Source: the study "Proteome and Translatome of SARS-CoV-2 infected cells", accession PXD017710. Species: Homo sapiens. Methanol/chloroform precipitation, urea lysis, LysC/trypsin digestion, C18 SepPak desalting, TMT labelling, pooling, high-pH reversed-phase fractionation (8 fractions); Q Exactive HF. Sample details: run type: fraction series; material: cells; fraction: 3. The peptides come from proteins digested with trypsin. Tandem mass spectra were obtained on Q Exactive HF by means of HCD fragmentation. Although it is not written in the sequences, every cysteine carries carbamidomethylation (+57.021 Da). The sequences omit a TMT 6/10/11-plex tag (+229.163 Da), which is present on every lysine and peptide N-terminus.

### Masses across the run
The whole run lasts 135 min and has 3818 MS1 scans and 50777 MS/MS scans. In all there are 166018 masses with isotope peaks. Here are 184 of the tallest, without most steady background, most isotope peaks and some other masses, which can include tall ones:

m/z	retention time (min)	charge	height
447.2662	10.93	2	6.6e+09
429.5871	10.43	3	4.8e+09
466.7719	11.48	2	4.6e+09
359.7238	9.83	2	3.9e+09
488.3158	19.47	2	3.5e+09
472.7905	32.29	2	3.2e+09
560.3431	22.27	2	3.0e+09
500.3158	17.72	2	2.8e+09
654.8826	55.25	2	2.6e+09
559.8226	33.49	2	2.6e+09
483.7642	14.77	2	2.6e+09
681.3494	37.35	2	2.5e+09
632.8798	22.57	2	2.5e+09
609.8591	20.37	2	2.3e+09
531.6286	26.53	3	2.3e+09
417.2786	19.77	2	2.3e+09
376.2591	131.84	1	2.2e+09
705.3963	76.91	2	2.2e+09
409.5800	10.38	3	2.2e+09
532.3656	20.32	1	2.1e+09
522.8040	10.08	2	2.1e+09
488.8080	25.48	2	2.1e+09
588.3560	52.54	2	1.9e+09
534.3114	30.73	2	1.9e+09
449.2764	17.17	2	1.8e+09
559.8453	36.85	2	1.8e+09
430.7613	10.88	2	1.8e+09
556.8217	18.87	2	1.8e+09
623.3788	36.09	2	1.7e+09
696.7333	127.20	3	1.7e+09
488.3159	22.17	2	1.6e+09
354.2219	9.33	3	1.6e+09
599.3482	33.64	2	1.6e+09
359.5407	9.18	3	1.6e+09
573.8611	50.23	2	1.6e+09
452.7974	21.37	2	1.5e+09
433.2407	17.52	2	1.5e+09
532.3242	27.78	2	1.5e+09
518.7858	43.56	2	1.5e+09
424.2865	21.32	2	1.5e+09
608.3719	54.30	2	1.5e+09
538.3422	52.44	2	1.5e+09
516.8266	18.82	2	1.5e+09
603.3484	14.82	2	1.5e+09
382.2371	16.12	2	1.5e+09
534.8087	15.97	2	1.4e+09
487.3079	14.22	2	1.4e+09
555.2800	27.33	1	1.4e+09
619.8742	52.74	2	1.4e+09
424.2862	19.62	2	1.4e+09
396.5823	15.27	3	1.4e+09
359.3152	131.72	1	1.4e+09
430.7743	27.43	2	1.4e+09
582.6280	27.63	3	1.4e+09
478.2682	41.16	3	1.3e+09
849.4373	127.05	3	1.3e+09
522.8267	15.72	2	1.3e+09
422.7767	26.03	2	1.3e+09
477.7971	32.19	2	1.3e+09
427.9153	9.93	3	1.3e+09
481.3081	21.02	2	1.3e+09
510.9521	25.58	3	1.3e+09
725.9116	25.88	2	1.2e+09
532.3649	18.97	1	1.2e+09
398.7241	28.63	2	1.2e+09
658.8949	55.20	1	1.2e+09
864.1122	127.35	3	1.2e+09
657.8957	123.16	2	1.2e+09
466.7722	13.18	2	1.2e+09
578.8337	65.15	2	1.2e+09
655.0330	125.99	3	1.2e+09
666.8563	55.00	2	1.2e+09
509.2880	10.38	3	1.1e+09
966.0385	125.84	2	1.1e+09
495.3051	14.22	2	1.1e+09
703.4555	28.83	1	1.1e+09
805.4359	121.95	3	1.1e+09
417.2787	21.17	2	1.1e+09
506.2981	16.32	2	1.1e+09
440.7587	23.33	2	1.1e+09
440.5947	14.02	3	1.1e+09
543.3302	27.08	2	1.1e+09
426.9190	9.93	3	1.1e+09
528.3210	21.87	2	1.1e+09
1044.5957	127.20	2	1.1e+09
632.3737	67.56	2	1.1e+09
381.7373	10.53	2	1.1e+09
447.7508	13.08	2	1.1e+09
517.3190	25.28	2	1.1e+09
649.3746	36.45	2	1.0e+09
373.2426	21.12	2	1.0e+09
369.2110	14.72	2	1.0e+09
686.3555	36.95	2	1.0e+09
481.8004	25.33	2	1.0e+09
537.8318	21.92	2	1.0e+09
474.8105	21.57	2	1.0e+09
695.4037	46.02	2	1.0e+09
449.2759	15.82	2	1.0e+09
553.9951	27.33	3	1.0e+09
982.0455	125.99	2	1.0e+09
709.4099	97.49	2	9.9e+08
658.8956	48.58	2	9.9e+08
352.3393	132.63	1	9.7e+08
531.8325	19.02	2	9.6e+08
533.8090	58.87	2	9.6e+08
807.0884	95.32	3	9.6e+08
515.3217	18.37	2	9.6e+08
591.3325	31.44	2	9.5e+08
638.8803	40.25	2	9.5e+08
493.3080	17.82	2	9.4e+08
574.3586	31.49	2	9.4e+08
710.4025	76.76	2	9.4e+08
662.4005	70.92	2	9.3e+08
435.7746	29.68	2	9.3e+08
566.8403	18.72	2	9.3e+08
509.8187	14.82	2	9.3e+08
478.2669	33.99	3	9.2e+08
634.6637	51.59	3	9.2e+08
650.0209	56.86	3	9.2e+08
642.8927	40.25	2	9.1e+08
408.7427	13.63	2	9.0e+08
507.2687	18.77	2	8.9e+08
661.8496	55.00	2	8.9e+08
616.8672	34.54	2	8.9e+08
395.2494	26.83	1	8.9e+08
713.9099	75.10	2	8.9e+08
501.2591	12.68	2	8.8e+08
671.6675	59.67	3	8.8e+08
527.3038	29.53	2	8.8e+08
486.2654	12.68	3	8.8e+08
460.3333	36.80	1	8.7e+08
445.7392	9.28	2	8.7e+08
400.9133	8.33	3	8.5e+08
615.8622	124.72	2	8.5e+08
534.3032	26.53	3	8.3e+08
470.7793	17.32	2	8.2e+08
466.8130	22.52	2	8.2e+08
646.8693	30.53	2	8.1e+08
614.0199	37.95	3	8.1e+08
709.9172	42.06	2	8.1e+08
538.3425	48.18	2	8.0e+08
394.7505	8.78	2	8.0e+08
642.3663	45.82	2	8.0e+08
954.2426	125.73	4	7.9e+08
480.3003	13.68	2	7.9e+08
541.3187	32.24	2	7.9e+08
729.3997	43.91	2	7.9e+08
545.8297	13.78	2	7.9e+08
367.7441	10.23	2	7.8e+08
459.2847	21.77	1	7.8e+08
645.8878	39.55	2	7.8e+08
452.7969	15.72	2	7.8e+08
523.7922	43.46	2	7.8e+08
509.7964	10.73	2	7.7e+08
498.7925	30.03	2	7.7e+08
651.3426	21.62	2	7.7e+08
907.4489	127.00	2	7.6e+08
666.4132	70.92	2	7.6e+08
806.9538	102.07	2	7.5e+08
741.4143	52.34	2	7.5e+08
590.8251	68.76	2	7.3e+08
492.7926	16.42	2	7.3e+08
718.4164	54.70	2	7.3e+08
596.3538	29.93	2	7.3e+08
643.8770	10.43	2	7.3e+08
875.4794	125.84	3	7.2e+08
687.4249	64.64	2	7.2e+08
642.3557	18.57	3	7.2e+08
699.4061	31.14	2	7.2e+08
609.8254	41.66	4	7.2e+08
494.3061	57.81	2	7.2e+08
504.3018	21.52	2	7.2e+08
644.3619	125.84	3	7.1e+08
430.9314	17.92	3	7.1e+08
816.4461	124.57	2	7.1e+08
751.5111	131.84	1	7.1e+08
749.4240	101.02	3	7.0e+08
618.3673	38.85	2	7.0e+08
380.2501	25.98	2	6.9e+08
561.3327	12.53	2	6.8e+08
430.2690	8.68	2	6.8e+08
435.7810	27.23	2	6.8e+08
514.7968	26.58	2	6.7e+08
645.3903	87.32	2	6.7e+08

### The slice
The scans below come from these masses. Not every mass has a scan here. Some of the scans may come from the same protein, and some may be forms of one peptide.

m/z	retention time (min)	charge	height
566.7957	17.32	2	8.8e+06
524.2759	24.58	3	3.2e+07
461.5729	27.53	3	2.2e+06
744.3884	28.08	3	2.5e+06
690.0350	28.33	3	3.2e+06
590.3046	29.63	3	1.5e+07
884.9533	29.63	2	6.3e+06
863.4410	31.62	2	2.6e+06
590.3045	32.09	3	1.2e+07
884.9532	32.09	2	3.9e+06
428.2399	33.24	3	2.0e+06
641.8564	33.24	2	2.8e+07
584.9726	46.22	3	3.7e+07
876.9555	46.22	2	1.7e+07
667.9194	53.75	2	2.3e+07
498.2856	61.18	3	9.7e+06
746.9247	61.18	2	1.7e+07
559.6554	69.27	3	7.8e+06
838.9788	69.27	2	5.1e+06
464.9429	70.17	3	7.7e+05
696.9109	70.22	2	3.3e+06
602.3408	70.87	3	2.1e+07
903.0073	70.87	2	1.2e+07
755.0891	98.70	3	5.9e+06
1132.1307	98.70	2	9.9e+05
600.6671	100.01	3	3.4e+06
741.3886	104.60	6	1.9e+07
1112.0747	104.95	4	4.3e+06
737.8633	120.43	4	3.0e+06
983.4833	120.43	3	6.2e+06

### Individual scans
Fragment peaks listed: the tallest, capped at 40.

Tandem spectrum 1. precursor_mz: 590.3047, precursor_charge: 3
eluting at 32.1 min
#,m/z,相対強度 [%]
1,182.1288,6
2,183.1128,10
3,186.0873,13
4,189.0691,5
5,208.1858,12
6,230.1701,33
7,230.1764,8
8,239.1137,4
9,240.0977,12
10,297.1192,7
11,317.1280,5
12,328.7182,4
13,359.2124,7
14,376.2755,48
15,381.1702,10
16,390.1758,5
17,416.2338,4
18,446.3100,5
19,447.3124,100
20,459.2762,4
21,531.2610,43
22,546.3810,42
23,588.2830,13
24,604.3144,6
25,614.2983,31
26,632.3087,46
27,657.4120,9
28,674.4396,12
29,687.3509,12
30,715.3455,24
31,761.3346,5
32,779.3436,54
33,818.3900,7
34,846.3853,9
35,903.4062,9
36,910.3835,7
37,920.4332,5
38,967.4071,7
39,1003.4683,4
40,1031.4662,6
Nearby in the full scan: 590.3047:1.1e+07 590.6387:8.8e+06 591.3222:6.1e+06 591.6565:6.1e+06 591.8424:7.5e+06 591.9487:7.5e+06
What each peak is:
m/z 376.2755: y1 +K
m/z 447.3124: y2 +A
m/z 546.3810: y3 +V
m/z 674.4396: y4 +Q
m/z 359.2124: b1 +E
m/z 416.2338: b2 +G
m/z 531.2610: b3 +D
m/z 632.3087: b4 +T
m/z 779.3436: b5 +M(ox)
m/z 910.3835: b6 +M
m/z 967.4071: b7 +G
m/z 657.4120: y4-NH3
m/z 614.2983: b4-H2O
m/z 715.3455: b5-CH4SO
m/z 761.3346: b5-H2O
m/z 846.3853: b6-CH4SO
m/z 903.4062: b7-CH4SO
m/z 1031.4662: b8-CH4SO
m/z 604.3144: a4
m/z 186.0873: internal GQ
m/z 189.0691: internal MG
m/z 317.1280: internal MGQ
m/z 230.1701: whole tag
Likeliest peptide: EGDTM(ox)MGQQVAK
Estimated confidence: 99%
From: Prostaglandin reductase 1 (PTGR1, Q14914)

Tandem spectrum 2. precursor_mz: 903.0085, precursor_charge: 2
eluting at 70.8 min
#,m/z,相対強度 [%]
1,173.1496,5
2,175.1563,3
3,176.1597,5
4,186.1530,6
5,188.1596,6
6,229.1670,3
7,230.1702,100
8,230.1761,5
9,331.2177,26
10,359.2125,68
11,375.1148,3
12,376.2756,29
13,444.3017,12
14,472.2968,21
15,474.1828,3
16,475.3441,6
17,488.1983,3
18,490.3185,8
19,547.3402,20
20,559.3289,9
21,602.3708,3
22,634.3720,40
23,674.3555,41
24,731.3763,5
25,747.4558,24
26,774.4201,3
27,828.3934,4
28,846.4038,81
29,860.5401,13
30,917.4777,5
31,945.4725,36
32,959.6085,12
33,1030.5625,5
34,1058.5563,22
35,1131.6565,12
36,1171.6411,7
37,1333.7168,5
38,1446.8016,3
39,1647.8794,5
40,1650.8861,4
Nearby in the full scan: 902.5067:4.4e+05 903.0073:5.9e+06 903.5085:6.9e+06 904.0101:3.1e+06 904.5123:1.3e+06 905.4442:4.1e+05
What each peak is:
m/z 376.2756: y1 +K
m/z 490.3185: y2 +N
m/z 547.3402: y3 +G
m/z 634.3720: y4 +S
m/z 747.4558: y5 +I
m/z 860.5401: y6 +I
m/z 959.6085: y7 +V
m/z 1131.6565: y9 +GD
m/z 1333.7168: y11 +SD
m/z 1446.8016: y12 +I
m/z 359.2125: b1 +E
m/z 472.2968: b2 +I
m/z 559.3289: b3 +S
m/z 674.3555: b4 +D
m/z 731.3763: b5 +G
m/z 846.4038: b6 +D
m/z 945.4725: b7 +V
m/z 1058.5563: b8 +I
m/z 1171.6411: b9 +I
m/z 828.3934: b6-H2O
m/z 331.2177: a1
m/z 444.3017: a2
m/z 917.4777: a7
m/z 1030.5625: a8
m/z 375.1148: internal SDGD
m/z 230.1702: whole tag
Likeliest peptide: EISDGDVIISGNK
Estimated confidence: 99%
From: Epidermal growth factor receptor (EGFR, P00533)

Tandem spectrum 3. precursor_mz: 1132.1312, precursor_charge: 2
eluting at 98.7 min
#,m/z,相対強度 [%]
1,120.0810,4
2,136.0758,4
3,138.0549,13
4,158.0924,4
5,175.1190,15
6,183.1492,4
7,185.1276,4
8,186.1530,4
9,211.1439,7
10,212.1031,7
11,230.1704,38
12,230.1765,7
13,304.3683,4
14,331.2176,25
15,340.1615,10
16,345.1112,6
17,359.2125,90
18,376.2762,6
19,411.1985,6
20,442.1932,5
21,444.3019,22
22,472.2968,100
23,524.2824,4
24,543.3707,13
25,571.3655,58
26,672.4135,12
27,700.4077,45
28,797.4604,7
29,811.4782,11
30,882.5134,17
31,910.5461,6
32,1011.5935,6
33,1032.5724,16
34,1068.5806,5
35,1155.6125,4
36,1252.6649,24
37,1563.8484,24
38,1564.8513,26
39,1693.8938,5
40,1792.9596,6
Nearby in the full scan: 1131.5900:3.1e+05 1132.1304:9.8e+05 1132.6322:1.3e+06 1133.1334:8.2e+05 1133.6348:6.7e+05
What each peak is:
m/z 175.1190: y1 +R
m/z 811.4782: y7
m/z 882.5134: y8 +A
m/z 1068.5806: y10 +GE
m/z 1155.6125: y11 +S
m/z 1252.6649: y12 +P
m/z 1563.8484: y15 +PLT
m/z 359.2125: b1 +E
m/z 472.2968: b2 +L
m/z 571.3655: b3 +V
m/z 700.4077: b4 +E
m/z 797.4604: b5 +P
m/z 910.5461: b6 +L
m/z 1011.5935: b7 +T
m/z 158.0924: y1-NH3
m/z 331.2176: a1
m/z 444.3019: a2
m/z 543.3707: a3
m/z 672.4135: a4
m/z 183.1492: internal PL-CO
m/z 185.1276: internal AL
m/z 211.1439: internal PL
m/z 212.1031: internal PN
m/z 340.1615: internal PNQ
m/z 411.1985: internal APNQ
m/z 442.1932: internal PSGEA
m/z 524.2824: internal PNQAL
m/z 230.1704: whole tag
m/z 1564.8513: y15 M+1
Likeliest peptide: ELVEPLTPSGEAPNQALLR
Estimated confidence: 99%
From: Epidermal growth factor receptor (EGFR, P00533)

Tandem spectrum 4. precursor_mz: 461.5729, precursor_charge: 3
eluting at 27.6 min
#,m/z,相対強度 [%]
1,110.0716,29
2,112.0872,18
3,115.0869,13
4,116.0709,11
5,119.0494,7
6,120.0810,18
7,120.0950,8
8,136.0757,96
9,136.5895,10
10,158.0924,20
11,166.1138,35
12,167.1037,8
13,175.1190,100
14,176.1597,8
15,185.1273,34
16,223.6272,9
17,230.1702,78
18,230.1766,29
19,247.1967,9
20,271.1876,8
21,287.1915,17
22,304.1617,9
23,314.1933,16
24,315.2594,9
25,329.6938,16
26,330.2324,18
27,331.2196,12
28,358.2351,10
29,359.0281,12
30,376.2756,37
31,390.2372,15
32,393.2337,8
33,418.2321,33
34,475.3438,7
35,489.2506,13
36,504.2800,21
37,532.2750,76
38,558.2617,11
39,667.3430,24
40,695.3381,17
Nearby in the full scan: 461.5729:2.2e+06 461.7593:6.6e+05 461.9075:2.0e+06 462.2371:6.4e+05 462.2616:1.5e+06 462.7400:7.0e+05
What each peak is:
m/z 175.1190: y1 +R
m/z 331.2196: y2 +R
m/z 166.1138: y2²⁺
m/z 223.6272: y3²⁺ +D
m/z 287.1915: b1 +G
m/z 418.2321: b2 +M
m/z 532.2750: b3 +N
m/z 695.3381: b4 +Y
m/z 158.0924: y1-NH3
m/z 314.1933: y2-NH3
m/z 558.2617: y4-NH3
m/z 390.2372: a2
m/z 504.2800: a3
m/z 667.3430: a4
m/z 112.0872: R-NH3 immonium
m/z 136.0757: Y immonium
m/z 230.1702: whole tag
Likeliest peptide: GMNYLEDRR
Estimated confidence: 99%
From: Epidermal growth factor receptor (EGFR, P00533)

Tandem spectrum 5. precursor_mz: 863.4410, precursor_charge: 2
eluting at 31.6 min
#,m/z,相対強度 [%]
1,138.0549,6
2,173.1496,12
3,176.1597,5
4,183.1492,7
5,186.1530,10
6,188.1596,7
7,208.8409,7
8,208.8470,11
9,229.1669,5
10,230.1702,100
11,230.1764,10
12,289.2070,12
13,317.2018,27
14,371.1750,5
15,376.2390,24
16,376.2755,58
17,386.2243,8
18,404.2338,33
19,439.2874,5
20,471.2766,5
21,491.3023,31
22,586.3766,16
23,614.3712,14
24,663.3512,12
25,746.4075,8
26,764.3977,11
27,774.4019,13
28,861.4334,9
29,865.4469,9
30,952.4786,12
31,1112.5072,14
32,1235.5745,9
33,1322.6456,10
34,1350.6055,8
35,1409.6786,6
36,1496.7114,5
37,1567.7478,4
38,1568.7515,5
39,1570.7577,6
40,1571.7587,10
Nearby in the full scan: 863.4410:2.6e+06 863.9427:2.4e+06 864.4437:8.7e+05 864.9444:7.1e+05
What each peak is:
m/z 376.2755: y1 +K
m/z 491.3023: y2 +D
m/z 663.3512: y4 +GD
m/z 764.3977: y5 +T
m/z 865.4469: y6 +T
m/z 952.4786: y7 +S
m/z 1112.5072: y8 +C
m/z 1322.6456: y10 +PI
m/z 1409.6786: y11 +S
m/z 317.2018: b1 +S
m/z 404.2338: b2 +S
m/z 614.3712: b4 +PI
m/z 774.4019: b5 +C
m/z 861.4334: b6 +S
m/z 1235.5745: b10
m/z 1350.6055: b11 +D
m/z 386.2243: b2-H2O
m/z 289.2070: a1
m/z 376.2390: a2
m/z 586.3766: a4
m/z 746.4075: a5
m/z 371.1750: internal PIC
m/z 230.1702: whole tag
Likeliest peptide: SSPICSTTGDDK
Estimated confidence: 99%
From: A-kinase anchor protein 13 (AKAP13, Q12802)

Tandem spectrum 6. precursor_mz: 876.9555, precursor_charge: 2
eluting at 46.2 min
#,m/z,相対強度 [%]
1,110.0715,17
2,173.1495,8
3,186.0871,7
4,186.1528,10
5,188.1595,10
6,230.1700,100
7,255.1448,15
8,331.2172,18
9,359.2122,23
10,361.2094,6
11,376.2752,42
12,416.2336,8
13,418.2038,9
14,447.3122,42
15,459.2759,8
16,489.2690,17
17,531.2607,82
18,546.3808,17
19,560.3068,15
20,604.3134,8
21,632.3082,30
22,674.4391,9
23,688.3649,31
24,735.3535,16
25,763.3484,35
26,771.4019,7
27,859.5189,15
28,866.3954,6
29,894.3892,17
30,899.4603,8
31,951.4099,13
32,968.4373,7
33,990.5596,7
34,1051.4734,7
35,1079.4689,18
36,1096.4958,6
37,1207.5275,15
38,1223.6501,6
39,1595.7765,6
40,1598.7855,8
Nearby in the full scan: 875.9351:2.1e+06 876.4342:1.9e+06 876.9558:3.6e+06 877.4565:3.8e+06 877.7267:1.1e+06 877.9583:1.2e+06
Relative to scan 1, the neutral mass is about 16.00 Da lighter. Recurring here: that scan's b1, b2, b3, b4, y1, y2, y3 and y4. Shifted by that mass: that scan's b5 to 763.3484, b6 to 894.3892, b7 to 951.4099.
What each peak is:
m/z 376.2752: y1 +K
m/z 447.3122: y2 +A
m/z 546.3808: y3 +V
m/z 674.4391: y4 +Q
m/z 859.5189: y6 +GQ
m/z 990.5596: y7 +M
m/z 359.2122: b1 +E
m/z 416.2336: b2 +G
m/z 531.2607: b3 +D
m/z 632.3082: b4 +T
m/z 763.3484: b5 +M
m/z 894.3892: b6 +M
m/z 951.4099: b7 +G
m/z 1079.4689: b8 +Q
m/z 1207.5275: b9 +Q
m/z 331.2172: a1
m/z 604.3134: a4
m/z 735.3535: a5
m/z 866.3954: a6
m/z 1051.4734: a8
m/z 186.0871: internal GQ
m/z 230.1700: whole tag
Likeliest peptide: EGDTMMGQQVAK
Estimated confidence: 99%
From: Prostaglandin reductase 1 (PTGR1, Q14914)

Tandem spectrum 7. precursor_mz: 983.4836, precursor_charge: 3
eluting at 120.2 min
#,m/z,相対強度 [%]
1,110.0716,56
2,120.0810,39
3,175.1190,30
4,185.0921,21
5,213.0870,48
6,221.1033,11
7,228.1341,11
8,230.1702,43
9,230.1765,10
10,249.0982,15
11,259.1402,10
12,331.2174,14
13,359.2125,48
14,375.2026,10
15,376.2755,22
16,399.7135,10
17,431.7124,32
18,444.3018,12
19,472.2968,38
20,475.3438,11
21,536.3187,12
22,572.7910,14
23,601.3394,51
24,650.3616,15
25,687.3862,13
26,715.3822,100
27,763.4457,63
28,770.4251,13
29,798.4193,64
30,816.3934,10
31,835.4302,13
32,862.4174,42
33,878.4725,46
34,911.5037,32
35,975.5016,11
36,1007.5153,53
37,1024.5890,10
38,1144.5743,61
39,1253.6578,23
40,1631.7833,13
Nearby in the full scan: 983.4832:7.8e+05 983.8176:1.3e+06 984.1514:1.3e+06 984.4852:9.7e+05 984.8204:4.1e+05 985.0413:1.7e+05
What each peak is:
m/z 175.1190: y1 +R
m/z 536.3187: y4 +FLT
m/z 650.3616: y5 +N
m/z 763.4457: y6 +L
m/z 878.4725: y7 +D
m/z 1007.5153: y8 +E
m/z 1144.5743: y9 +H
m/z 572.7910: y9²⁺
m/z 1631.7833: y13
m/z 816.3934: y13²⁺
m/z 359.2125: b1 +E
m/z 472.2968: b2 +I
m/z 601.3394: b3 +E
m/z 715.3822: b4 +N
m/z 862.4174: b5 +M(ox)
m/z 975.5016: b6 +I
m/z 259.1402: y2-NH3
m/z 798.4193: b5-CH4SO
m/z 911.5037: b6-CH4SO
m/z 1024.5890: b7-CH4SO
m/z 1253.6578: b9-CH4SO
m/z 331.2174: a1
m/z 444.3018: a2
m/z 687.3862: a4
m/z 185.0921: internal DP-CO
m/z 213.0870: internal DP
m/z 228.1341: internal LN
m/z 375.2026: internal LNF
m/z 110.0716: H immonium
m/z 120.0810: F immonium
m/z 230.1702: whole tag
Likeliest peptide: EIENM(ox)ILNDPDFQHEDLNFLTR
Estimated confidence: 99%
From: Peroxisomal acyl-coenzyme A oxidase 1 (ACOX1, Q15067)

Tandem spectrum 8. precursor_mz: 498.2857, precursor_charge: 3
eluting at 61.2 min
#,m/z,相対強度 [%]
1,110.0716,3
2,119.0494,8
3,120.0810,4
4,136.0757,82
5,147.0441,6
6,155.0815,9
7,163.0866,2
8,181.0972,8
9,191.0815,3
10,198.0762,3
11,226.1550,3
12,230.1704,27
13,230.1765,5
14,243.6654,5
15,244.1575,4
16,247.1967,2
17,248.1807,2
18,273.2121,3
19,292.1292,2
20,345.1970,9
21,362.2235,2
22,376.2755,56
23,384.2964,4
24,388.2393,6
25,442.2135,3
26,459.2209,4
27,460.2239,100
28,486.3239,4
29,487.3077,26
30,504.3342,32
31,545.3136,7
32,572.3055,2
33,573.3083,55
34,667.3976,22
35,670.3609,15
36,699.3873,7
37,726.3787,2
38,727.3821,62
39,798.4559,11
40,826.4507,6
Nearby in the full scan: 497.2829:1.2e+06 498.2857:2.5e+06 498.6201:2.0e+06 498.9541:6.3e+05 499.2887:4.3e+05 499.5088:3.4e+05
What each peak is:
m/z 376.2755: y1 +K
m/z 504.3342: y2 +Q
m/z 667.3976: y3 +Y
m/z 345.1970: b1 +D
m/z 460.2239: b2 +D
m/z 573.3083: b3 +L
m/z 670.3609: b4 +P
m/z 727.3821: b5 +G
m/z 826.4507: b6 +V
m/z 486.3239: y2-H2O
m/z 487.3077: y2-NH3
m/z 244.1575: y2-NH3²⁺
m/z 442.2135: b2-H2O
m/z 545.3136: a3
m/z 699.3873: a5
m/z 798.4559: a6
m/z 155.0815: internal PG
m/z 292.1292: internal YQ
m/z 136.0757: Y immonium
m/z 230.1704: whole tag
Likeliest peptide: DDLPGVYQK
Estimated confidence: 99%
From: Superkiller complex protein 3 (SKIC3, Q6PGP7)

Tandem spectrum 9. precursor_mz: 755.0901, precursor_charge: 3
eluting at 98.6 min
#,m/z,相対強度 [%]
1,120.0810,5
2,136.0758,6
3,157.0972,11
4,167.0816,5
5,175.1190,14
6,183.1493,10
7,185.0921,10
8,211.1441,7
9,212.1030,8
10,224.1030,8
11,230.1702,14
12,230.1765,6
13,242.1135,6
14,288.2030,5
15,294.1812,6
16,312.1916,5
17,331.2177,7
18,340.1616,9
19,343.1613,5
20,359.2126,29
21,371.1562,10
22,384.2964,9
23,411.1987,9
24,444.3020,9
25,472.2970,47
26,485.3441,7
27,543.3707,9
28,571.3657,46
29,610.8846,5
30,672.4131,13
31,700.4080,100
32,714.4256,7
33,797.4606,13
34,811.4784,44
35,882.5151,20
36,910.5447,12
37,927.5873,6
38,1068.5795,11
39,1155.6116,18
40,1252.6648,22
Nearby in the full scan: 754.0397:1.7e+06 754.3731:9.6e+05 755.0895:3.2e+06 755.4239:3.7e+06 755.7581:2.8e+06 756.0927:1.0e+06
Same neutral mass as scan 3, at another charge and at about the same time. The peaks in common include scan 3's b5, b6, y1, y7, y8, y10, y11 and y12.
What each peak is:
m/z 175.1190: y1 +R
m/z 288.2030: y2 +L
m/z 714.4256: y6
m/z 811.4784: y7 +P
m/z 882.5151: y8 +A
m/z 1068.5795: y10 +GE
m/z 1155.6116: y11 +S
m/z 1252.6648: y12 +P
m/z 359.2126: b1 +E
m/z 472.2970: b2 +L
m/z 571.3657: b3 +V
m/z 700.4080: b4 +E
m/z 797.4606: b5 +P
m/z 910.5447: b6 +L
m/z 331.2177: a1
m/z 444.3020: a2
m/z 543.3707: a3
m/z 672.4131: a4
m/z 157.0972: internal PS-CO
m/z 167.0816: internal PS-H2O
m/z 183.1493: internal PL-CO
m/z 185.0921: internal PS
m/z 211.1441: internal PL
m/z 212.1030: internal PN
m/z 224.1030: internal PSG-H2O
m/z 242.1135: internal PSG
m/z 294.1812: internal PLT-H2O
m/z 312.1916: internal PLT
m/z 340.1616: internal PNQ
m/z 343.1613: internal TPSG
m/z 371.1562: internal PSGE
m/z 411.1987: internal APNQ
m/z 230.1702: whole tag
Likeliest peptide: ELVEPLTPSGEAPNQALLR
Estimated confidence: 99%
From: Epidermal growth factor receptor (EGFR, P00533)

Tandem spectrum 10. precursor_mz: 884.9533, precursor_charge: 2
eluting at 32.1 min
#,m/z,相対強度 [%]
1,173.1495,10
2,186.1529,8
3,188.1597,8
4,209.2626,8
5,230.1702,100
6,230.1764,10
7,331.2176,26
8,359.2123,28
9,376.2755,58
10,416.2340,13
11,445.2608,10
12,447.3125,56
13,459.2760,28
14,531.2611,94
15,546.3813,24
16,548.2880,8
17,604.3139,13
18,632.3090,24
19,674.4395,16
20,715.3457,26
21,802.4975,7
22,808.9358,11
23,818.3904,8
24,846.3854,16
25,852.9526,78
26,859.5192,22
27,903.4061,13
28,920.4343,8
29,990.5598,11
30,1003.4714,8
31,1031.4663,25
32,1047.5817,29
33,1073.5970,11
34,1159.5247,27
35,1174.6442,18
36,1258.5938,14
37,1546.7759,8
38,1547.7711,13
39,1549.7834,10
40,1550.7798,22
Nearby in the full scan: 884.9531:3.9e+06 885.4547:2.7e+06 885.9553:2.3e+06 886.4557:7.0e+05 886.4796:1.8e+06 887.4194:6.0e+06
The same neutral mass as scan 1, in a different charge state and at about the same time. Recurring here: that scan's b1, b2, b3, b4, y1, y2, y3 and y4.
What each peak is:
m/z 376.2755: y1 +K
m/z 447.3125: y2 +A
m/z 546.3813: y3 +V
m/z 674.4395: y4 +Q
m/z 802.4975: y5 +Q
m/z 859.5192: y6 +G
m/z 990.5598: y7 +M
m/z 359.2123: b1 +E
m/z 416.2340: b2 +G
m/z 531.2611: b3 +D
m/z 632.3090: b4 +T
m/z 1073.5970: y8-CH4SO
m/z 1174.6442: y9-CH4SO
m/z 715.3457: b5-CH4SO
m/z 846.3854: b6-CH4SO
m/z 903.4061: b7-CH4SO
m/z 1031.4663: b8-CH4SO
m/z 1159.5247: b9-CH4SO
m/z 1258.5938: b10-CH4SO
m/z 331.2176: a1
m/z 604.3139: a4
m/z 852.9526: precursor-CH4SO²⁺
m/z 230.1702: whole tag
Likeliest peptide: EGDTM(ox)MGQQVAK
Estimated confidence: 95%
From: Prostaglandin reductase 1 (PTGR1, Q14914)

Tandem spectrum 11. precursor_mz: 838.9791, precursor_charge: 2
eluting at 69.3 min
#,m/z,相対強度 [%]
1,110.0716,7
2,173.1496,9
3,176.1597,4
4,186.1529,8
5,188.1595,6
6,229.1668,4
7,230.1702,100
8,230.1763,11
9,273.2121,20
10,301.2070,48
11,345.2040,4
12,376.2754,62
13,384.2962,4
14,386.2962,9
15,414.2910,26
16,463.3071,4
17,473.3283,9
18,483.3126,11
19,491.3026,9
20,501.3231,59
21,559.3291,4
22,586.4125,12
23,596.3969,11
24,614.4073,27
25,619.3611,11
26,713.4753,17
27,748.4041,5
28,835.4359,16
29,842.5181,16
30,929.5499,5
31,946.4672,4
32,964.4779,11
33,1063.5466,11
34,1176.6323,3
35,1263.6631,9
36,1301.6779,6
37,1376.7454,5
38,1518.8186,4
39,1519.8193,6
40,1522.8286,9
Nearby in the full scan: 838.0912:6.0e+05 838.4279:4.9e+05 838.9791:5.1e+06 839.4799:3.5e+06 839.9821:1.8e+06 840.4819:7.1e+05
What each peak is:
m/z 376.2754: y1 +K
m/z 491.3026: y2 +D
m/z 619.3611: y3 +Q
m/z 748.4041: y4 +E
m/z 835.4359: y5 +S
m/z 964.4779: y6 +E
m/z 1063.5466: y7 +V
m/z 1176.6323: y8 +I
m/z 1263.6631: y9 +S
m/z 1376.7454: y10 +L
m/z 301.2070: b1 +A
m/z 414.2910: b2 +L
m/z 501.3231: b3 +S
m/z 614.4073: b4 +I
m/z 713.4753: b5 +V
m/z 842.5181: b6 +E
m/z 929.5499: b7 +S
m/z 1301.6779: b10 +EQD
m/z 946.4672: y6-H2O
m/z 483.3126: b3-H2O
m/z 596.3969: b4-H2O
m/z 273.2121: a1
m/z 386.2962: a2
m/z 473.3283: a3
m/z 586.4125: a4
m/z 230.1702: whole tag
Likeliest peptide: ALSIVESEQDK
Estimated confidence: 99%
From: Superkiller complex protein 3 (SKIC3, Q6PGP7)

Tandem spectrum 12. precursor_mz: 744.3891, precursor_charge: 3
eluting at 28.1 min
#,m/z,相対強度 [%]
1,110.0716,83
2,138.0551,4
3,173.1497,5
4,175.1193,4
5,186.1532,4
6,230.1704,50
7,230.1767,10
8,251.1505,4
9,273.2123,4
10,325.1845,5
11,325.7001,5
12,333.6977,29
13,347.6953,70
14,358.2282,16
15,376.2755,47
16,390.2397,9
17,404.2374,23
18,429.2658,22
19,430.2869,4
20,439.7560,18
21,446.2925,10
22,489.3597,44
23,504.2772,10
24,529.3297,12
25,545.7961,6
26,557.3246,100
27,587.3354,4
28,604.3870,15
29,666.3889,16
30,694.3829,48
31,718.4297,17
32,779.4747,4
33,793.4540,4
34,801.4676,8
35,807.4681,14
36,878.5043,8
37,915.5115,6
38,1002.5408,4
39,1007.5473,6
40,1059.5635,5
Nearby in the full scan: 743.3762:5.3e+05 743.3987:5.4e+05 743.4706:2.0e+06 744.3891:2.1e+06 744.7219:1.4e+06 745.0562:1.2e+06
What each peak is:
m/z 376.2755: y1 +K
m/z 489.3597: y2 +L
m/z 604.3870: y3 +D
m/z 718.4297: y4 +N
m/z 358.2282: b1 +Q
m/z 429.2658: b2 +A
m/z 557.3246: b3 +Q
m/z 694.3829: b4 +H
m/z 347.6953: b4²⁺
m/z 807.4681: b5 +L
m/z 404.2374: b5²⁺
m/z 878.5043: b6 +A
m/z 439.7560: b6²⁺
m/z 1007.5473: b7 +E
m/z 504.2772: b7²⁺
m/z 801.4676: y5-CH4SO
m/z 915.5115: y6-CH4SO
m/z 1002.5408: y7-CH4SO
m/z 1059.5635: y8-CH4SO
m/z 545.7961: b8-H2O²⁺
m/z 529.3297: a3
m/z 666.3889: a4
m/z 779.4747: a5
m/z 251.1505: internal HL
m/z 110.0716: H immonium
m/z 230.1704: whole tag
Likeliest peptide: QAQHLAETGSNM(ox)NDLK
Estimated confidence: 99%
From: Superkiller complex protein 3 (SKIC3, Q6PGP7)

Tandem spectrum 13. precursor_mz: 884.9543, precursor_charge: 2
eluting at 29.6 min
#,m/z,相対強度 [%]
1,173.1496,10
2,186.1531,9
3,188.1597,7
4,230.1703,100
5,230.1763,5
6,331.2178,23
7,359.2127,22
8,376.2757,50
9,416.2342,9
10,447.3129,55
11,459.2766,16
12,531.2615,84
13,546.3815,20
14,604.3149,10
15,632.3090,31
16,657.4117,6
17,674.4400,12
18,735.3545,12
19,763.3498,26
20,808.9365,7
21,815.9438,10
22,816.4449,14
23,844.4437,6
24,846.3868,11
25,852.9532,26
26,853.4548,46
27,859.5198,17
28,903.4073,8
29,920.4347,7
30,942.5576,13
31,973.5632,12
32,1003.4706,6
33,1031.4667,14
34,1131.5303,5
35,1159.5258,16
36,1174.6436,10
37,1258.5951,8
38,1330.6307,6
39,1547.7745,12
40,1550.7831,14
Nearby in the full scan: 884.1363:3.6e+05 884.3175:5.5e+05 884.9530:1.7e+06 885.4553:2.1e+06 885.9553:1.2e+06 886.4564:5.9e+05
Same neutral mass as scan 1, in a different charge state, but 3 min earlier. A modification may sit on another residue here, which would move the fragments between the two sites. Recurring here: that scan's b1, b2, b3, b4, y1, y2, y3 and y4.
What each peak is:
m/z 376.2757: y1 +K
m/z 447.3129: y2 +A
m/z 546.3815: y3 +V
m/z 674.4400: y4 +Q
m/z 859.5198: y6 +GQ
m/z 359.2127: b1 +E
m/z 416.2342: b2 +G
m/z 531.2615: b3 +D
m/z 632.3090: b4 +T
m/z 763.3498: b5 +M
m/z 657.4117: y4-NH3
m/z 942.5576: y7-CH4SO
m/z 1174.6436: y9-CH4SO
m/z 846.3868: b6-CH4SO
m/z 903.4073: b7-CH4SO
m/z 1031.4667: b8-CH4SO
m/z 1159.5258: b9-CH4SO
m/z 1258.5951: b10-CH4SO
m/z 331.2178: a1
m/z 604.3149: a4
m/z 735.3545: a5
m/z 852.9532: precursor-CH4SO²⁺
m/z 230.1703: whole tag
m/z 853.4548: precursor-CH4SO²⁺ M+1
Likeliest peptide: EGDTMM(ox)GQQVAK
Estimated confidence: 98%
From: Prostaglandin reductase 1 (PTGR1, Q14914)

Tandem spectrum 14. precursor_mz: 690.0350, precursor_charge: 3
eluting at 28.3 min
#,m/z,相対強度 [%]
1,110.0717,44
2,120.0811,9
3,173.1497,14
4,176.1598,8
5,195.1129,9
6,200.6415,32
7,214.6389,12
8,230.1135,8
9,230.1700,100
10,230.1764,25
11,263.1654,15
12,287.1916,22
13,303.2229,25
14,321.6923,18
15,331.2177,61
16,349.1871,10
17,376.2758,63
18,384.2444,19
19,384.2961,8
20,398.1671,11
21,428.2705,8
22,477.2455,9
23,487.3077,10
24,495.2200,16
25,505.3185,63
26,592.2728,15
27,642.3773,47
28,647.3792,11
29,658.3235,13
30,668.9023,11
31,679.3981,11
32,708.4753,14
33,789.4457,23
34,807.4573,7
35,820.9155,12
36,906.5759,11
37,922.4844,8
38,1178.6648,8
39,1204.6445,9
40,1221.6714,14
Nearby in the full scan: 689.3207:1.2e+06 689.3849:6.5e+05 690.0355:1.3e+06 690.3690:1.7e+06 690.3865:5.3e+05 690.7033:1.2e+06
What each peak is:
m/z 376.2758: y1 +K
m/z 505.3185: y2 +E
m/z 642.3773: y3 +H
m/z 321.6923: y3²⁺
m/z 789.4457: y4 +F
m/z 820.9155: y12²⁺
m/z 331.2177: b1 +T
m/z 428.2705: b2 +P
m/z 679.3981: b5 +PPG
m/z 807.4573: b6 +Q
m/z 922.4844: b7 +D
m/z 487.3077: y2-H2O
m/z 303.2229: a1
m/z 195.1129: internal PP
m/z 230.1135: internal TQ
m/z 349.1871: internal PPPG
m/z 398.1671: internal PGQD
m/z 477.2455: internal PPPGQ
m/z 495.2200: internal PPGQD
m/z 592.2728: internal PPPGQD
m/z 110.0717: H immonium
m/z 120.0811: F immonium
m/z 230.1700: whole tag
Likeliest peptide: TPPPGQDTQQFHEK
Estimated confidence: 99%
From: A-kinase anchor protein 13 (AKAP13, Q12802)

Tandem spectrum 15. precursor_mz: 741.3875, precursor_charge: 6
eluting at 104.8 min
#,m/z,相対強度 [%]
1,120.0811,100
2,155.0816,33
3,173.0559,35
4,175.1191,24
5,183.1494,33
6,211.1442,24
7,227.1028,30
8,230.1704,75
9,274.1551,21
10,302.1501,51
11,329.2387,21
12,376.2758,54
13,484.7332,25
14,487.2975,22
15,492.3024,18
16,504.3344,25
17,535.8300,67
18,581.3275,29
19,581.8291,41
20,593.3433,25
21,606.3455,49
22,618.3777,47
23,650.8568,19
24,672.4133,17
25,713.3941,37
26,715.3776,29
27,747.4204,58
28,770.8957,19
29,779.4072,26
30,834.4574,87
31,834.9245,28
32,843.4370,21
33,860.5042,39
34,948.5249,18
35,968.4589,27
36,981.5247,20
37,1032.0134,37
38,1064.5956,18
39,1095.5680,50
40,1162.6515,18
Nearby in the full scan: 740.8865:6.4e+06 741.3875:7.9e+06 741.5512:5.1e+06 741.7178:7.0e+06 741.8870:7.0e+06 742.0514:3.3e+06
What each peak is:
m/z 175.1191: y1 +R
m/z 487.2975: y5
m/z 713.3941: y7 +PE
m/z 535.8300: y8²⁺ +K
m/z 593.3433: y9²⁺ +D
m/z 650.8568: y10²⁺ +D
m/z 715.3776: y11²⁺ +E
m/z 779.4072: y12²⁺ +Q
m/z 843.4370: y13²⁺ +Q
m/z 329.2387: b1 +V
m/z 492.3024: b2 +Y
m/z 606.3455: b3 +N
m/z 834.4574: b5 +LD
m/z 981.5247: b6 +F
m/z 1095.5680: b7 +N
m/z 1032.0134: b16²⁺
m/z 770.8957: y12-NH3²⁺
m/z 834.9245: y13-NH3²⁺
m/z 183.1494: internal PL-CO
m/z 211.1442: internal PL
m/z 227.1028: internal EP
m/z 120.0811: F immonium
m/z 230.1704: whole tag
Likeliest peptide: VYNLDFNPPHVHGIDDVTGEPLVQQEDDKPEAVAAR
Estimated confidence: 90%
From: Adenylate kinase 4, mitochondrial (AK4, P27144)

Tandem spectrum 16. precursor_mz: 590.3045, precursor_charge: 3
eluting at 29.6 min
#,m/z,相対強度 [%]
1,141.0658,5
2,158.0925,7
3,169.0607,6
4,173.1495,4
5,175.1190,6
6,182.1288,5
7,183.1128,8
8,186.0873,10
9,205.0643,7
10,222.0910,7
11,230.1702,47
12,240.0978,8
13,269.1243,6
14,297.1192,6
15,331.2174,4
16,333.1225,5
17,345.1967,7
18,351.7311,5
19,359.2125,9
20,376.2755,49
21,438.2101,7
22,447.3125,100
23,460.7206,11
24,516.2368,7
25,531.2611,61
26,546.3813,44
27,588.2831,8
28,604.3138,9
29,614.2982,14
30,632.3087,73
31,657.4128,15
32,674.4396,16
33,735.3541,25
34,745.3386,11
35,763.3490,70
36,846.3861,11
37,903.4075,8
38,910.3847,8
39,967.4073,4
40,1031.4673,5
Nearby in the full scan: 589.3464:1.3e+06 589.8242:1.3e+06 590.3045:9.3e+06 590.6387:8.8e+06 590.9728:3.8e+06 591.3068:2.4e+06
The same neutral mass as scan 10, in a different charge state, but 3 min earlier. A modification may sit on another residue here, which would move the fragments between the two sites. Recurring here: that scan's b1, b3, b4, y1, y2, y3 and y4.
What each peak is:
m/z 376.2755: y1 +K
m/z 447.3125: y2 +A
m/z 546.3813: y3 +V
m/z 674.4396: y4 +Q
m/z 359.2125: b1 +E
m/z 531.2611: b3 +GD
m/z 632.3087: b4 +T
m/z 763.3490: b5 +M
m/z 910.3847: b6 +M(ox)
m/z 967.4073: b7 +G
m/z 657.4128: y4-NH3
m/z 614.2982: b4-H2O
m/z 745.3386: b5-H2O
m/z 846.3861: b6-CH4SO
m/z 903.4075: b7-CH4SO
m/z 1031.4673: b8-CH4SO
m/z 331.2174: a1
m/z 604.3138: a4
m/z 735.3541: a5
m/z 158.0925: internal GQ-CO
m/z 186.0873: internal GQ
m/z 205.0643: internal M(ox)G
m/z 333.1225: internal M(ox)GQ
m/z 230.1702: whole tag
Likeliest peptide: EGDTMM(ox)GQQVAK
Estimated confidence: 99%
From: Prostaglandin reductase 1 (PTGR1, Q14914)

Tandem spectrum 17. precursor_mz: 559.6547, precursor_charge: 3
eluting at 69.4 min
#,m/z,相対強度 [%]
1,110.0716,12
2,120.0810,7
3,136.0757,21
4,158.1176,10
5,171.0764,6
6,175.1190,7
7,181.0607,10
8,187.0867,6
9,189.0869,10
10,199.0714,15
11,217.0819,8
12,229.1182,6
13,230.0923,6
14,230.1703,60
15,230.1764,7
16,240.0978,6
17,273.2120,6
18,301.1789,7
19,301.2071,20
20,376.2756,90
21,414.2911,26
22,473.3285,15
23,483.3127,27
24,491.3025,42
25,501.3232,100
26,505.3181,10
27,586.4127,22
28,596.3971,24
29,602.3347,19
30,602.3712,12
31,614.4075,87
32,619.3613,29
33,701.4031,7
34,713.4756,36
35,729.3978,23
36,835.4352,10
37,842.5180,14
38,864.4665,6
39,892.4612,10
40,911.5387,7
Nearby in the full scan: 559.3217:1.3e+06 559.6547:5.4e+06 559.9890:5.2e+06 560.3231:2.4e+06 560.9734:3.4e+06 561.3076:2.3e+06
Same neutral mass as scan 11, in a different charge state and at about the same time. Recurring here: scan 11's b3, b4, b5, b6, y1, y2, y3 and y5.
What each peak is:
m/z 376.2756: y1 +K
m/z 491.3025: y2 +D
m/z 619.3613: y3 +Q
m/z 835.4352: y5 +SE
m/z 301.2071: b1 +A
m/z 414.2911: b2 +L
m/z 501.3232: b3 +S
m/z 614.4075: b4 +I
m/z 713.4756: b5 +V
m/z 842.5180: b6 +E
m/z 602.3347: y3-NH3
m/z 301.1789: y3-H2O²⁺
m/z 483.3127: b3-H2O
m/z 596.3971: b4-H2O
m/z 911.5387: b7-H2O
m/z 273.2120: a1
m/z 473.3285: a3
m/z 586.4127: a4
m/z 189.0869: internal ES-CO
m/z 199.0714: internal ES-H2O
m/z 217.0819: internal ES
m/z 229.1182: internal VE
m/z 230.1703: whole tag
Likeliest peptide: ALSIVESEQDK
Estimated confidence: 99%
From: Superkiller complex protein 3 (SKIC3, Q6PGP7)

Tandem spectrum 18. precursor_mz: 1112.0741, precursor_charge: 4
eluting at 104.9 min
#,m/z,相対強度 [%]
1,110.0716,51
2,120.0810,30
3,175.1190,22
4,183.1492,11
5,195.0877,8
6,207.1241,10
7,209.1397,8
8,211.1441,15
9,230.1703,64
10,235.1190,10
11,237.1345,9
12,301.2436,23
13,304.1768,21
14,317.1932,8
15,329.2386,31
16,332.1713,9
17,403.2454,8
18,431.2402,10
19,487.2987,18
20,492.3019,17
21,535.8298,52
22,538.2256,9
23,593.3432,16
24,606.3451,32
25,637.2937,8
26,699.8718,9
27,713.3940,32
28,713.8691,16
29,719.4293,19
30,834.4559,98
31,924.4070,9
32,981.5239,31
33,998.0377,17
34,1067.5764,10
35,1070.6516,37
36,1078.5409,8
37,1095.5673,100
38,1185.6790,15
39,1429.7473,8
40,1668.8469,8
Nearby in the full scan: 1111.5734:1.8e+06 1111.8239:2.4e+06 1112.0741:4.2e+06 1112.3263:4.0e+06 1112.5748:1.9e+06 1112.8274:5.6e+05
What each peak is:
m/z 175.1190: y1 +R
m/z 317.1932: y3 +AA
m/z 487.2987: y5 +AV
m/z 713.3940: y7 +PE
m/z 1070.6516: y8 +K
m/z 535.8298: y8²⁺
m/z 1185.6790: y9 +D
m/z 593.3432: y9²⁺
m/z 1429.7473: y11 +ED
m/z 998.0377: y16²⁺
m/z 329.2386: b1 +V
m/z 492.3019: b2 +Y
m/z 606.3451: b3 +N
m/z 719.4293: b4 +L
m/z 834.4559: b5 +D
m/z 981.5239: b6 +F
m/z 1095.5673: b7 +N
m/z 713.8691: b10²⁺ +PPH
m/z 1668.8469: y13-NH3
m/z 1078.5409: b7-NH3
m/z 301.2436: a1
m/z 1067.5764: a7
m/z 183.1492: internal PL-CO
m/z 195.0877: internal HG
m/z 207.1241: internal PH-CO
m/z 209.1397: internal HV-CO
m/z 211.1441: internal PL
m/z 235.1190: internal PH
m/z 237.1345: internal HV
m/z 332.1713: internal PPH
m/z 431.2402: internal PPHV
m/z 110.0716: H immonium
m/z 120.0810: F immonium
m/z 230.1703: whole tag
Likeliest peptide: VYNLDFNPPHVHGIDDVTGEPLVQQEDDKPEAVAAR via the M+2 peak
Estimated confidence: 90%
From: Adenylate kinase 4, mitochondrial (AK4, P27144)

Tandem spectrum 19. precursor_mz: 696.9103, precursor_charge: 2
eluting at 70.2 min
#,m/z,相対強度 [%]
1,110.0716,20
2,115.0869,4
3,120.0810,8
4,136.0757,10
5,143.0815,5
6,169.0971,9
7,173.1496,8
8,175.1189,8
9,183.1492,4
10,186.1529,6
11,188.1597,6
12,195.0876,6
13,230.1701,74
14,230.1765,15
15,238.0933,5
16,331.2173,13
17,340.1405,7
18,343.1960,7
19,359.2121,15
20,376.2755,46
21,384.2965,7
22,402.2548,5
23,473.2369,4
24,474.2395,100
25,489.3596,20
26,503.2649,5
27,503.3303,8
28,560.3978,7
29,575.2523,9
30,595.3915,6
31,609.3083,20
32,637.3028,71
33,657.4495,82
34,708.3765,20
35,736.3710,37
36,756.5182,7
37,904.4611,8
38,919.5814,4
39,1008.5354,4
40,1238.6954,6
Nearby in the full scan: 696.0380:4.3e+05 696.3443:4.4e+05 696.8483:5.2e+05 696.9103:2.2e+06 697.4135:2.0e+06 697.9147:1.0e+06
What each peak is:
m/z 376.2755: y1 +K
m/z 489.3596: y2 +L
m/z 560.3978: y3 +A
m/z 657.4495: y4 +P
m/z 756.5182: y5 +V
m/z 919.5814: y6 +Y
m/z 359.2121: b1 +E
m/z 474.2395: b2 +D
m/z 637.3028: b3 +Y
m/z 736.3710: b4 +V
m/z 904.4611: b6 +PA
m/z 331.2173: a1
m/z 609.3083: a3
m/z 708.3765: a4
m/z 169.0971: internal PA
m/z 136.0757: Y immonium
m/z 230.1701: whole tag
Likeliest peptide: EDYVPALK
Estimated confidence: 99%
From: Superkiller complex protein 3 (SKIC3, Q6PGP7)

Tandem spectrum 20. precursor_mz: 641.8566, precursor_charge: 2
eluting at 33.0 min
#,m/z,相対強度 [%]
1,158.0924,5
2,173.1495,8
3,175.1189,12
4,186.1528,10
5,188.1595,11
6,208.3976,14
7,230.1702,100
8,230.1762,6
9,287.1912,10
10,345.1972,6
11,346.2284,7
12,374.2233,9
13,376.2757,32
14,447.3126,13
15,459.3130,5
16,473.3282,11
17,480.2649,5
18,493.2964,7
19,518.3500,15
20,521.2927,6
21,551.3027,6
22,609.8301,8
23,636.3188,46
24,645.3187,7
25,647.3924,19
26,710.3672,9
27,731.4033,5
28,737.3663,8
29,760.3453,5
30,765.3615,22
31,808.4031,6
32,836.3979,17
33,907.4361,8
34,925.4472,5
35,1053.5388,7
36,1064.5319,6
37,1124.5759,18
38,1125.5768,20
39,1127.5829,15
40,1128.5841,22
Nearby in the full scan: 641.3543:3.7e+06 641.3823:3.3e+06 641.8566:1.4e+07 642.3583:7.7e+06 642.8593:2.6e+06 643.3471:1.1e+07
What each peak is:
m/z 376.2757: y1 +K
m/z 447.3126: y2 +A
m/z 518.3500: y3 +A
m/z 647.3924: y4 +E
m/z 287.1912: b1 +G
m/z 374.2233: b2 +S
m/z 521.2927: b3 +F
m/z 636.3188: b4 +D
m/z 765.3615: b5 +E
m/z 836.3979: b6 +A
m/z 907.4361: b7 +A
m/z 346.2284: a2
m/z 493.2964: a3
m/z 737.3663: a5
m/z 808.4031: a6
m/z 230.1702: whole tag
Likeliest peptide: GSFDEAAK
Estimated confidence: 99%
From: Superkiller complex protein 3 (SKIC3, Q6PGP7)

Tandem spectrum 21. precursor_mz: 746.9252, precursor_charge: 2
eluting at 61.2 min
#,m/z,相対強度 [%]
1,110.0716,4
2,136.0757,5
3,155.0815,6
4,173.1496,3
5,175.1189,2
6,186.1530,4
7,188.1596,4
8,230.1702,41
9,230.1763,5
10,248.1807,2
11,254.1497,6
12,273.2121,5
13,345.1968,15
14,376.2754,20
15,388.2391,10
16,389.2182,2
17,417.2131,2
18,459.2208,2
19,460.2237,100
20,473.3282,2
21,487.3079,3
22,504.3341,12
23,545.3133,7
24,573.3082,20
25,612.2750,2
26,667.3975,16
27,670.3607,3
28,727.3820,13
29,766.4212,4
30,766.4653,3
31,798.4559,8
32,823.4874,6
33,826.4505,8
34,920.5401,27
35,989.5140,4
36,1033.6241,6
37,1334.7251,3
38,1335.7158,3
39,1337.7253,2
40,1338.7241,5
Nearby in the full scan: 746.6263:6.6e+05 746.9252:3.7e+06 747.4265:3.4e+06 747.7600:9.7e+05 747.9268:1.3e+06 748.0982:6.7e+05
The same neutral mass as scan 8, at another charge and at about the same time. Recurring here: scan 8's b2, b3, b4, b5, b6, y1, y2 and y3.
What each peak is:
m/z 376.2754: y1 +K
m/z 504.3341: y2 +Q
m/z 667.3975: y3 +Y
m/z 766.4653: y4 +V
m/z 823.4874: y5 +G
m/z 920.5401: y6 +P
m/z 1033.6241: y7 +L
m/z 345.1968: b1 +D
m/z 460.2237: b2 +D
m/z 573.3082: b3 +L
m/z 670.3607: b4 +P
m/z 727.3820: b5 +G
m/z 826.4505: b6 +V
m/z 989.5140: b7 +Y
m/z 487.3079: y2-NH3
m/z 545.3133: a3
m/z 798.4559: a6
m/z 155.0815: internal PG
m/z 254.1497: internal PGV
m/z 417.2131: internal PGVY
m/z 136.0757: Y immonium
m/z 230.1702: whole tag
Likeliest peptide: DDLPGVYQK
Estimated confidence: 99%
From: Superkiller complex protein 3 (SKIC3, Q6PGP7)

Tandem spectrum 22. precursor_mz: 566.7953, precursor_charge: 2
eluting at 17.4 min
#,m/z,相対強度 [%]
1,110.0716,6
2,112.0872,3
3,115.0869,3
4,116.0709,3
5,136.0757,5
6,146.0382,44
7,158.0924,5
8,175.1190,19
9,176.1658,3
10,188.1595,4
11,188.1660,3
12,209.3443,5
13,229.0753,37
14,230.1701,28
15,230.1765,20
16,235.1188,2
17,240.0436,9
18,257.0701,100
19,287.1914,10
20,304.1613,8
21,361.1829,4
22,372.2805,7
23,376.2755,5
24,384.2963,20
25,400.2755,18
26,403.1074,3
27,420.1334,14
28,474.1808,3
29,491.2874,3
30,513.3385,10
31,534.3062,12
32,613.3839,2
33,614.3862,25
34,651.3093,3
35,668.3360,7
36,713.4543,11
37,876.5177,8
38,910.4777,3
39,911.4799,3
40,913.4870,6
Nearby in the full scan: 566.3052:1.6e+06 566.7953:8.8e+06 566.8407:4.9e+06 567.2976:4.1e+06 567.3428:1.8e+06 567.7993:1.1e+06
What each peak is: -
Likeliest peptide: no reliable match

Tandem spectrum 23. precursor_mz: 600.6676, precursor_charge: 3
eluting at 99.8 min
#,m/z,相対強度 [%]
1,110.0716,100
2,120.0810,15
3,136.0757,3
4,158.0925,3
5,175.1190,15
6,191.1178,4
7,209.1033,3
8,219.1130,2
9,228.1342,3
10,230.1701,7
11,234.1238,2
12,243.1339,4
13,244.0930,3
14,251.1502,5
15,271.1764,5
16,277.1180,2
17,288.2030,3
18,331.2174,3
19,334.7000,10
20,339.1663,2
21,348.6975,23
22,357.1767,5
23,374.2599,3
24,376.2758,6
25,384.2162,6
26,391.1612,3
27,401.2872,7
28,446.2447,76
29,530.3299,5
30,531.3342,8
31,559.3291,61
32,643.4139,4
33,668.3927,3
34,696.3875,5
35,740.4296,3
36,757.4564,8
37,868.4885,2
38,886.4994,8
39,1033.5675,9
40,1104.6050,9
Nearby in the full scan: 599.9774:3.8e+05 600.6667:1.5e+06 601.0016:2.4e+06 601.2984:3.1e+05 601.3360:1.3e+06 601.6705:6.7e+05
What each peak is:
m/z 175.1190: y1 +R
m/z 288.2030: y2 +I
m/z 401.2872: y3 +I
m/z 530.3299: y4 +E
m/z 643.4139: y5 +L
m/z 757.4564: y6 +N
m/z 886.4994: y7 +E
m/z 1033.5675: y8 +F
m/z 1104.6050: y9 +A
m/z 331.2174: b1 +T
m/z 446.2447: b2 +D
m/z 559.3291: b3 +L
m/z 696.3875: b4 +H
m/z 348.6975: b4²⁺
m/z 384.2162: b5²⁺ +A
m/z 158.0925: y1-NH3
m/z 271.1764: y2-NH3
m/z 740.4296: y6-NH3
m/z 868.4885: y7-H2O
m/z 531.3342: a3
m/z 668.3927: a4
m/z 191.1178: internal AF-CO
m/z 209.1033: internal HA
m/z 219.1130: internal AF
m/z 228.1342: internal NL
m/z 243.1339: internal LE
m/z 244.0930: internal EN
m/z 251.1502: internal LH
m/z 277.1180: internal FE
m/z 339.1663: internal ENL-H2O
m/z 357.1767: internal ENL
m/z 391.1612: internal FEN
m/z 110.0716: H immonium
m/z 120.0810: F immonium
m/z 230.1701: whole tag
Likeliest peptide: TDLHAFENLEIIR
Estimated confidence: 99%
From: Epidermal growth factor receptor (EGFR, P00533)

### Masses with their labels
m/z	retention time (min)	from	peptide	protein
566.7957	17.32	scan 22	not assigned	-
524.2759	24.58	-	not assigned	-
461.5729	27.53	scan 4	GMNYLEDRR	EGFR
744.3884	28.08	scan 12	QAQHLAETGSNM(ox)NDLK	SKIC3
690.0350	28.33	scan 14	TPPPGQDTQQFHEK	AKAP13
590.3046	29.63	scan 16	EGDTMM(ox)GQQVAK	PTGR1
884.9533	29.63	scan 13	EGDTMM(ox)GQQVAK	PTGR1
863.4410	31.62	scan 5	SSPICSTTGDDK	AKAP13
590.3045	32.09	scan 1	EGDTM(ox)MGQQVAK	PTGR1
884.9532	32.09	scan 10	EGDTM(ox)MGQQVAK	PTGR1
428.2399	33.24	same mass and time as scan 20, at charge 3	GSFDEAAK	SKIC3
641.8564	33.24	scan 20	GSFDEAAK	SKIC3
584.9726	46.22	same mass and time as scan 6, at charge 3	EGDTMMGQQVAK	PTGR1
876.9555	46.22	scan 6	EGDTMMGQQVAK	PTGR1
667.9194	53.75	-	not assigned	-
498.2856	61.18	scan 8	DDLPGVYQK	SKIC3
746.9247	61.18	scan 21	DDLPGVYQK	SKIC3
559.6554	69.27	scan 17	ALSIVESEQDK	SKIC3
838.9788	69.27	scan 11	ALSIVESEQDK	SKIC3
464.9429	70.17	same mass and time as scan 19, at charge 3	EDYVPALK	SKIC3
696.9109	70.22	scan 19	EDYVPALK	SKIC3
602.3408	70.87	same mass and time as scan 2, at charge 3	EISDGDVIISGNK	EGFR
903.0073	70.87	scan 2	EISDGDVIISGNK	EGFR
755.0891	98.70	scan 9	ELVEPLTPSGEAPNQALLR	EGFR
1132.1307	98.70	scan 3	ELVEPLTPSGEAPNQALLR	EGFR
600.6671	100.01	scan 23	TDLHAFENLEIIR	EGFR
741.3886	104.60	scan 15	VYNLDFNPPHVHGIDDVTGEPLVQQEDDKPEAVAAR	AK4
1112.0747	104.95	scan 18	VYNLDFNPPHVHGIDDVTGEPLVQQEDDKPEAVAAR via the M+2 peak	AK4
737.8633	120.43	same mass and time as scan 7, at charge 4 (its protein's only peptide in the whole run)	EIENM(ox)ILNDPDFQHEDLNFLTR	ACOX1 (rests on one peptide)
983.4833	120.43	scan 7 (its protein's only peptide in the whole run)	EIENM(ox)ILNDPDFQHEDLNFLTR	ACOX1 (rests on one peptide)

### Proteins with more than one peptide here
- Scans 2, 3, 4, 9 and 23: 4 peptides of Epidermal growth factor receptor (EGFR, P00533). These scans cover residues 415-427, 455-467, 687-705 and 824-832 of its 1210 residues.
- Scans 5 and 14: 2 peptides of A-kinase anchor protein 13 (AKAP13, Q12802). These scans cover residues 649-660 and 953-966 of its 2813 residues.
- Scans 8, 11, 12, 17, 19, 20 and 21: 5 peptides of Superkiller complex protein 3 (SKIC3, Q6PGP7). These scans cover residues 94-102, 400-407, 663-670, 789-804 and 1077-1087 of its 1564 residues.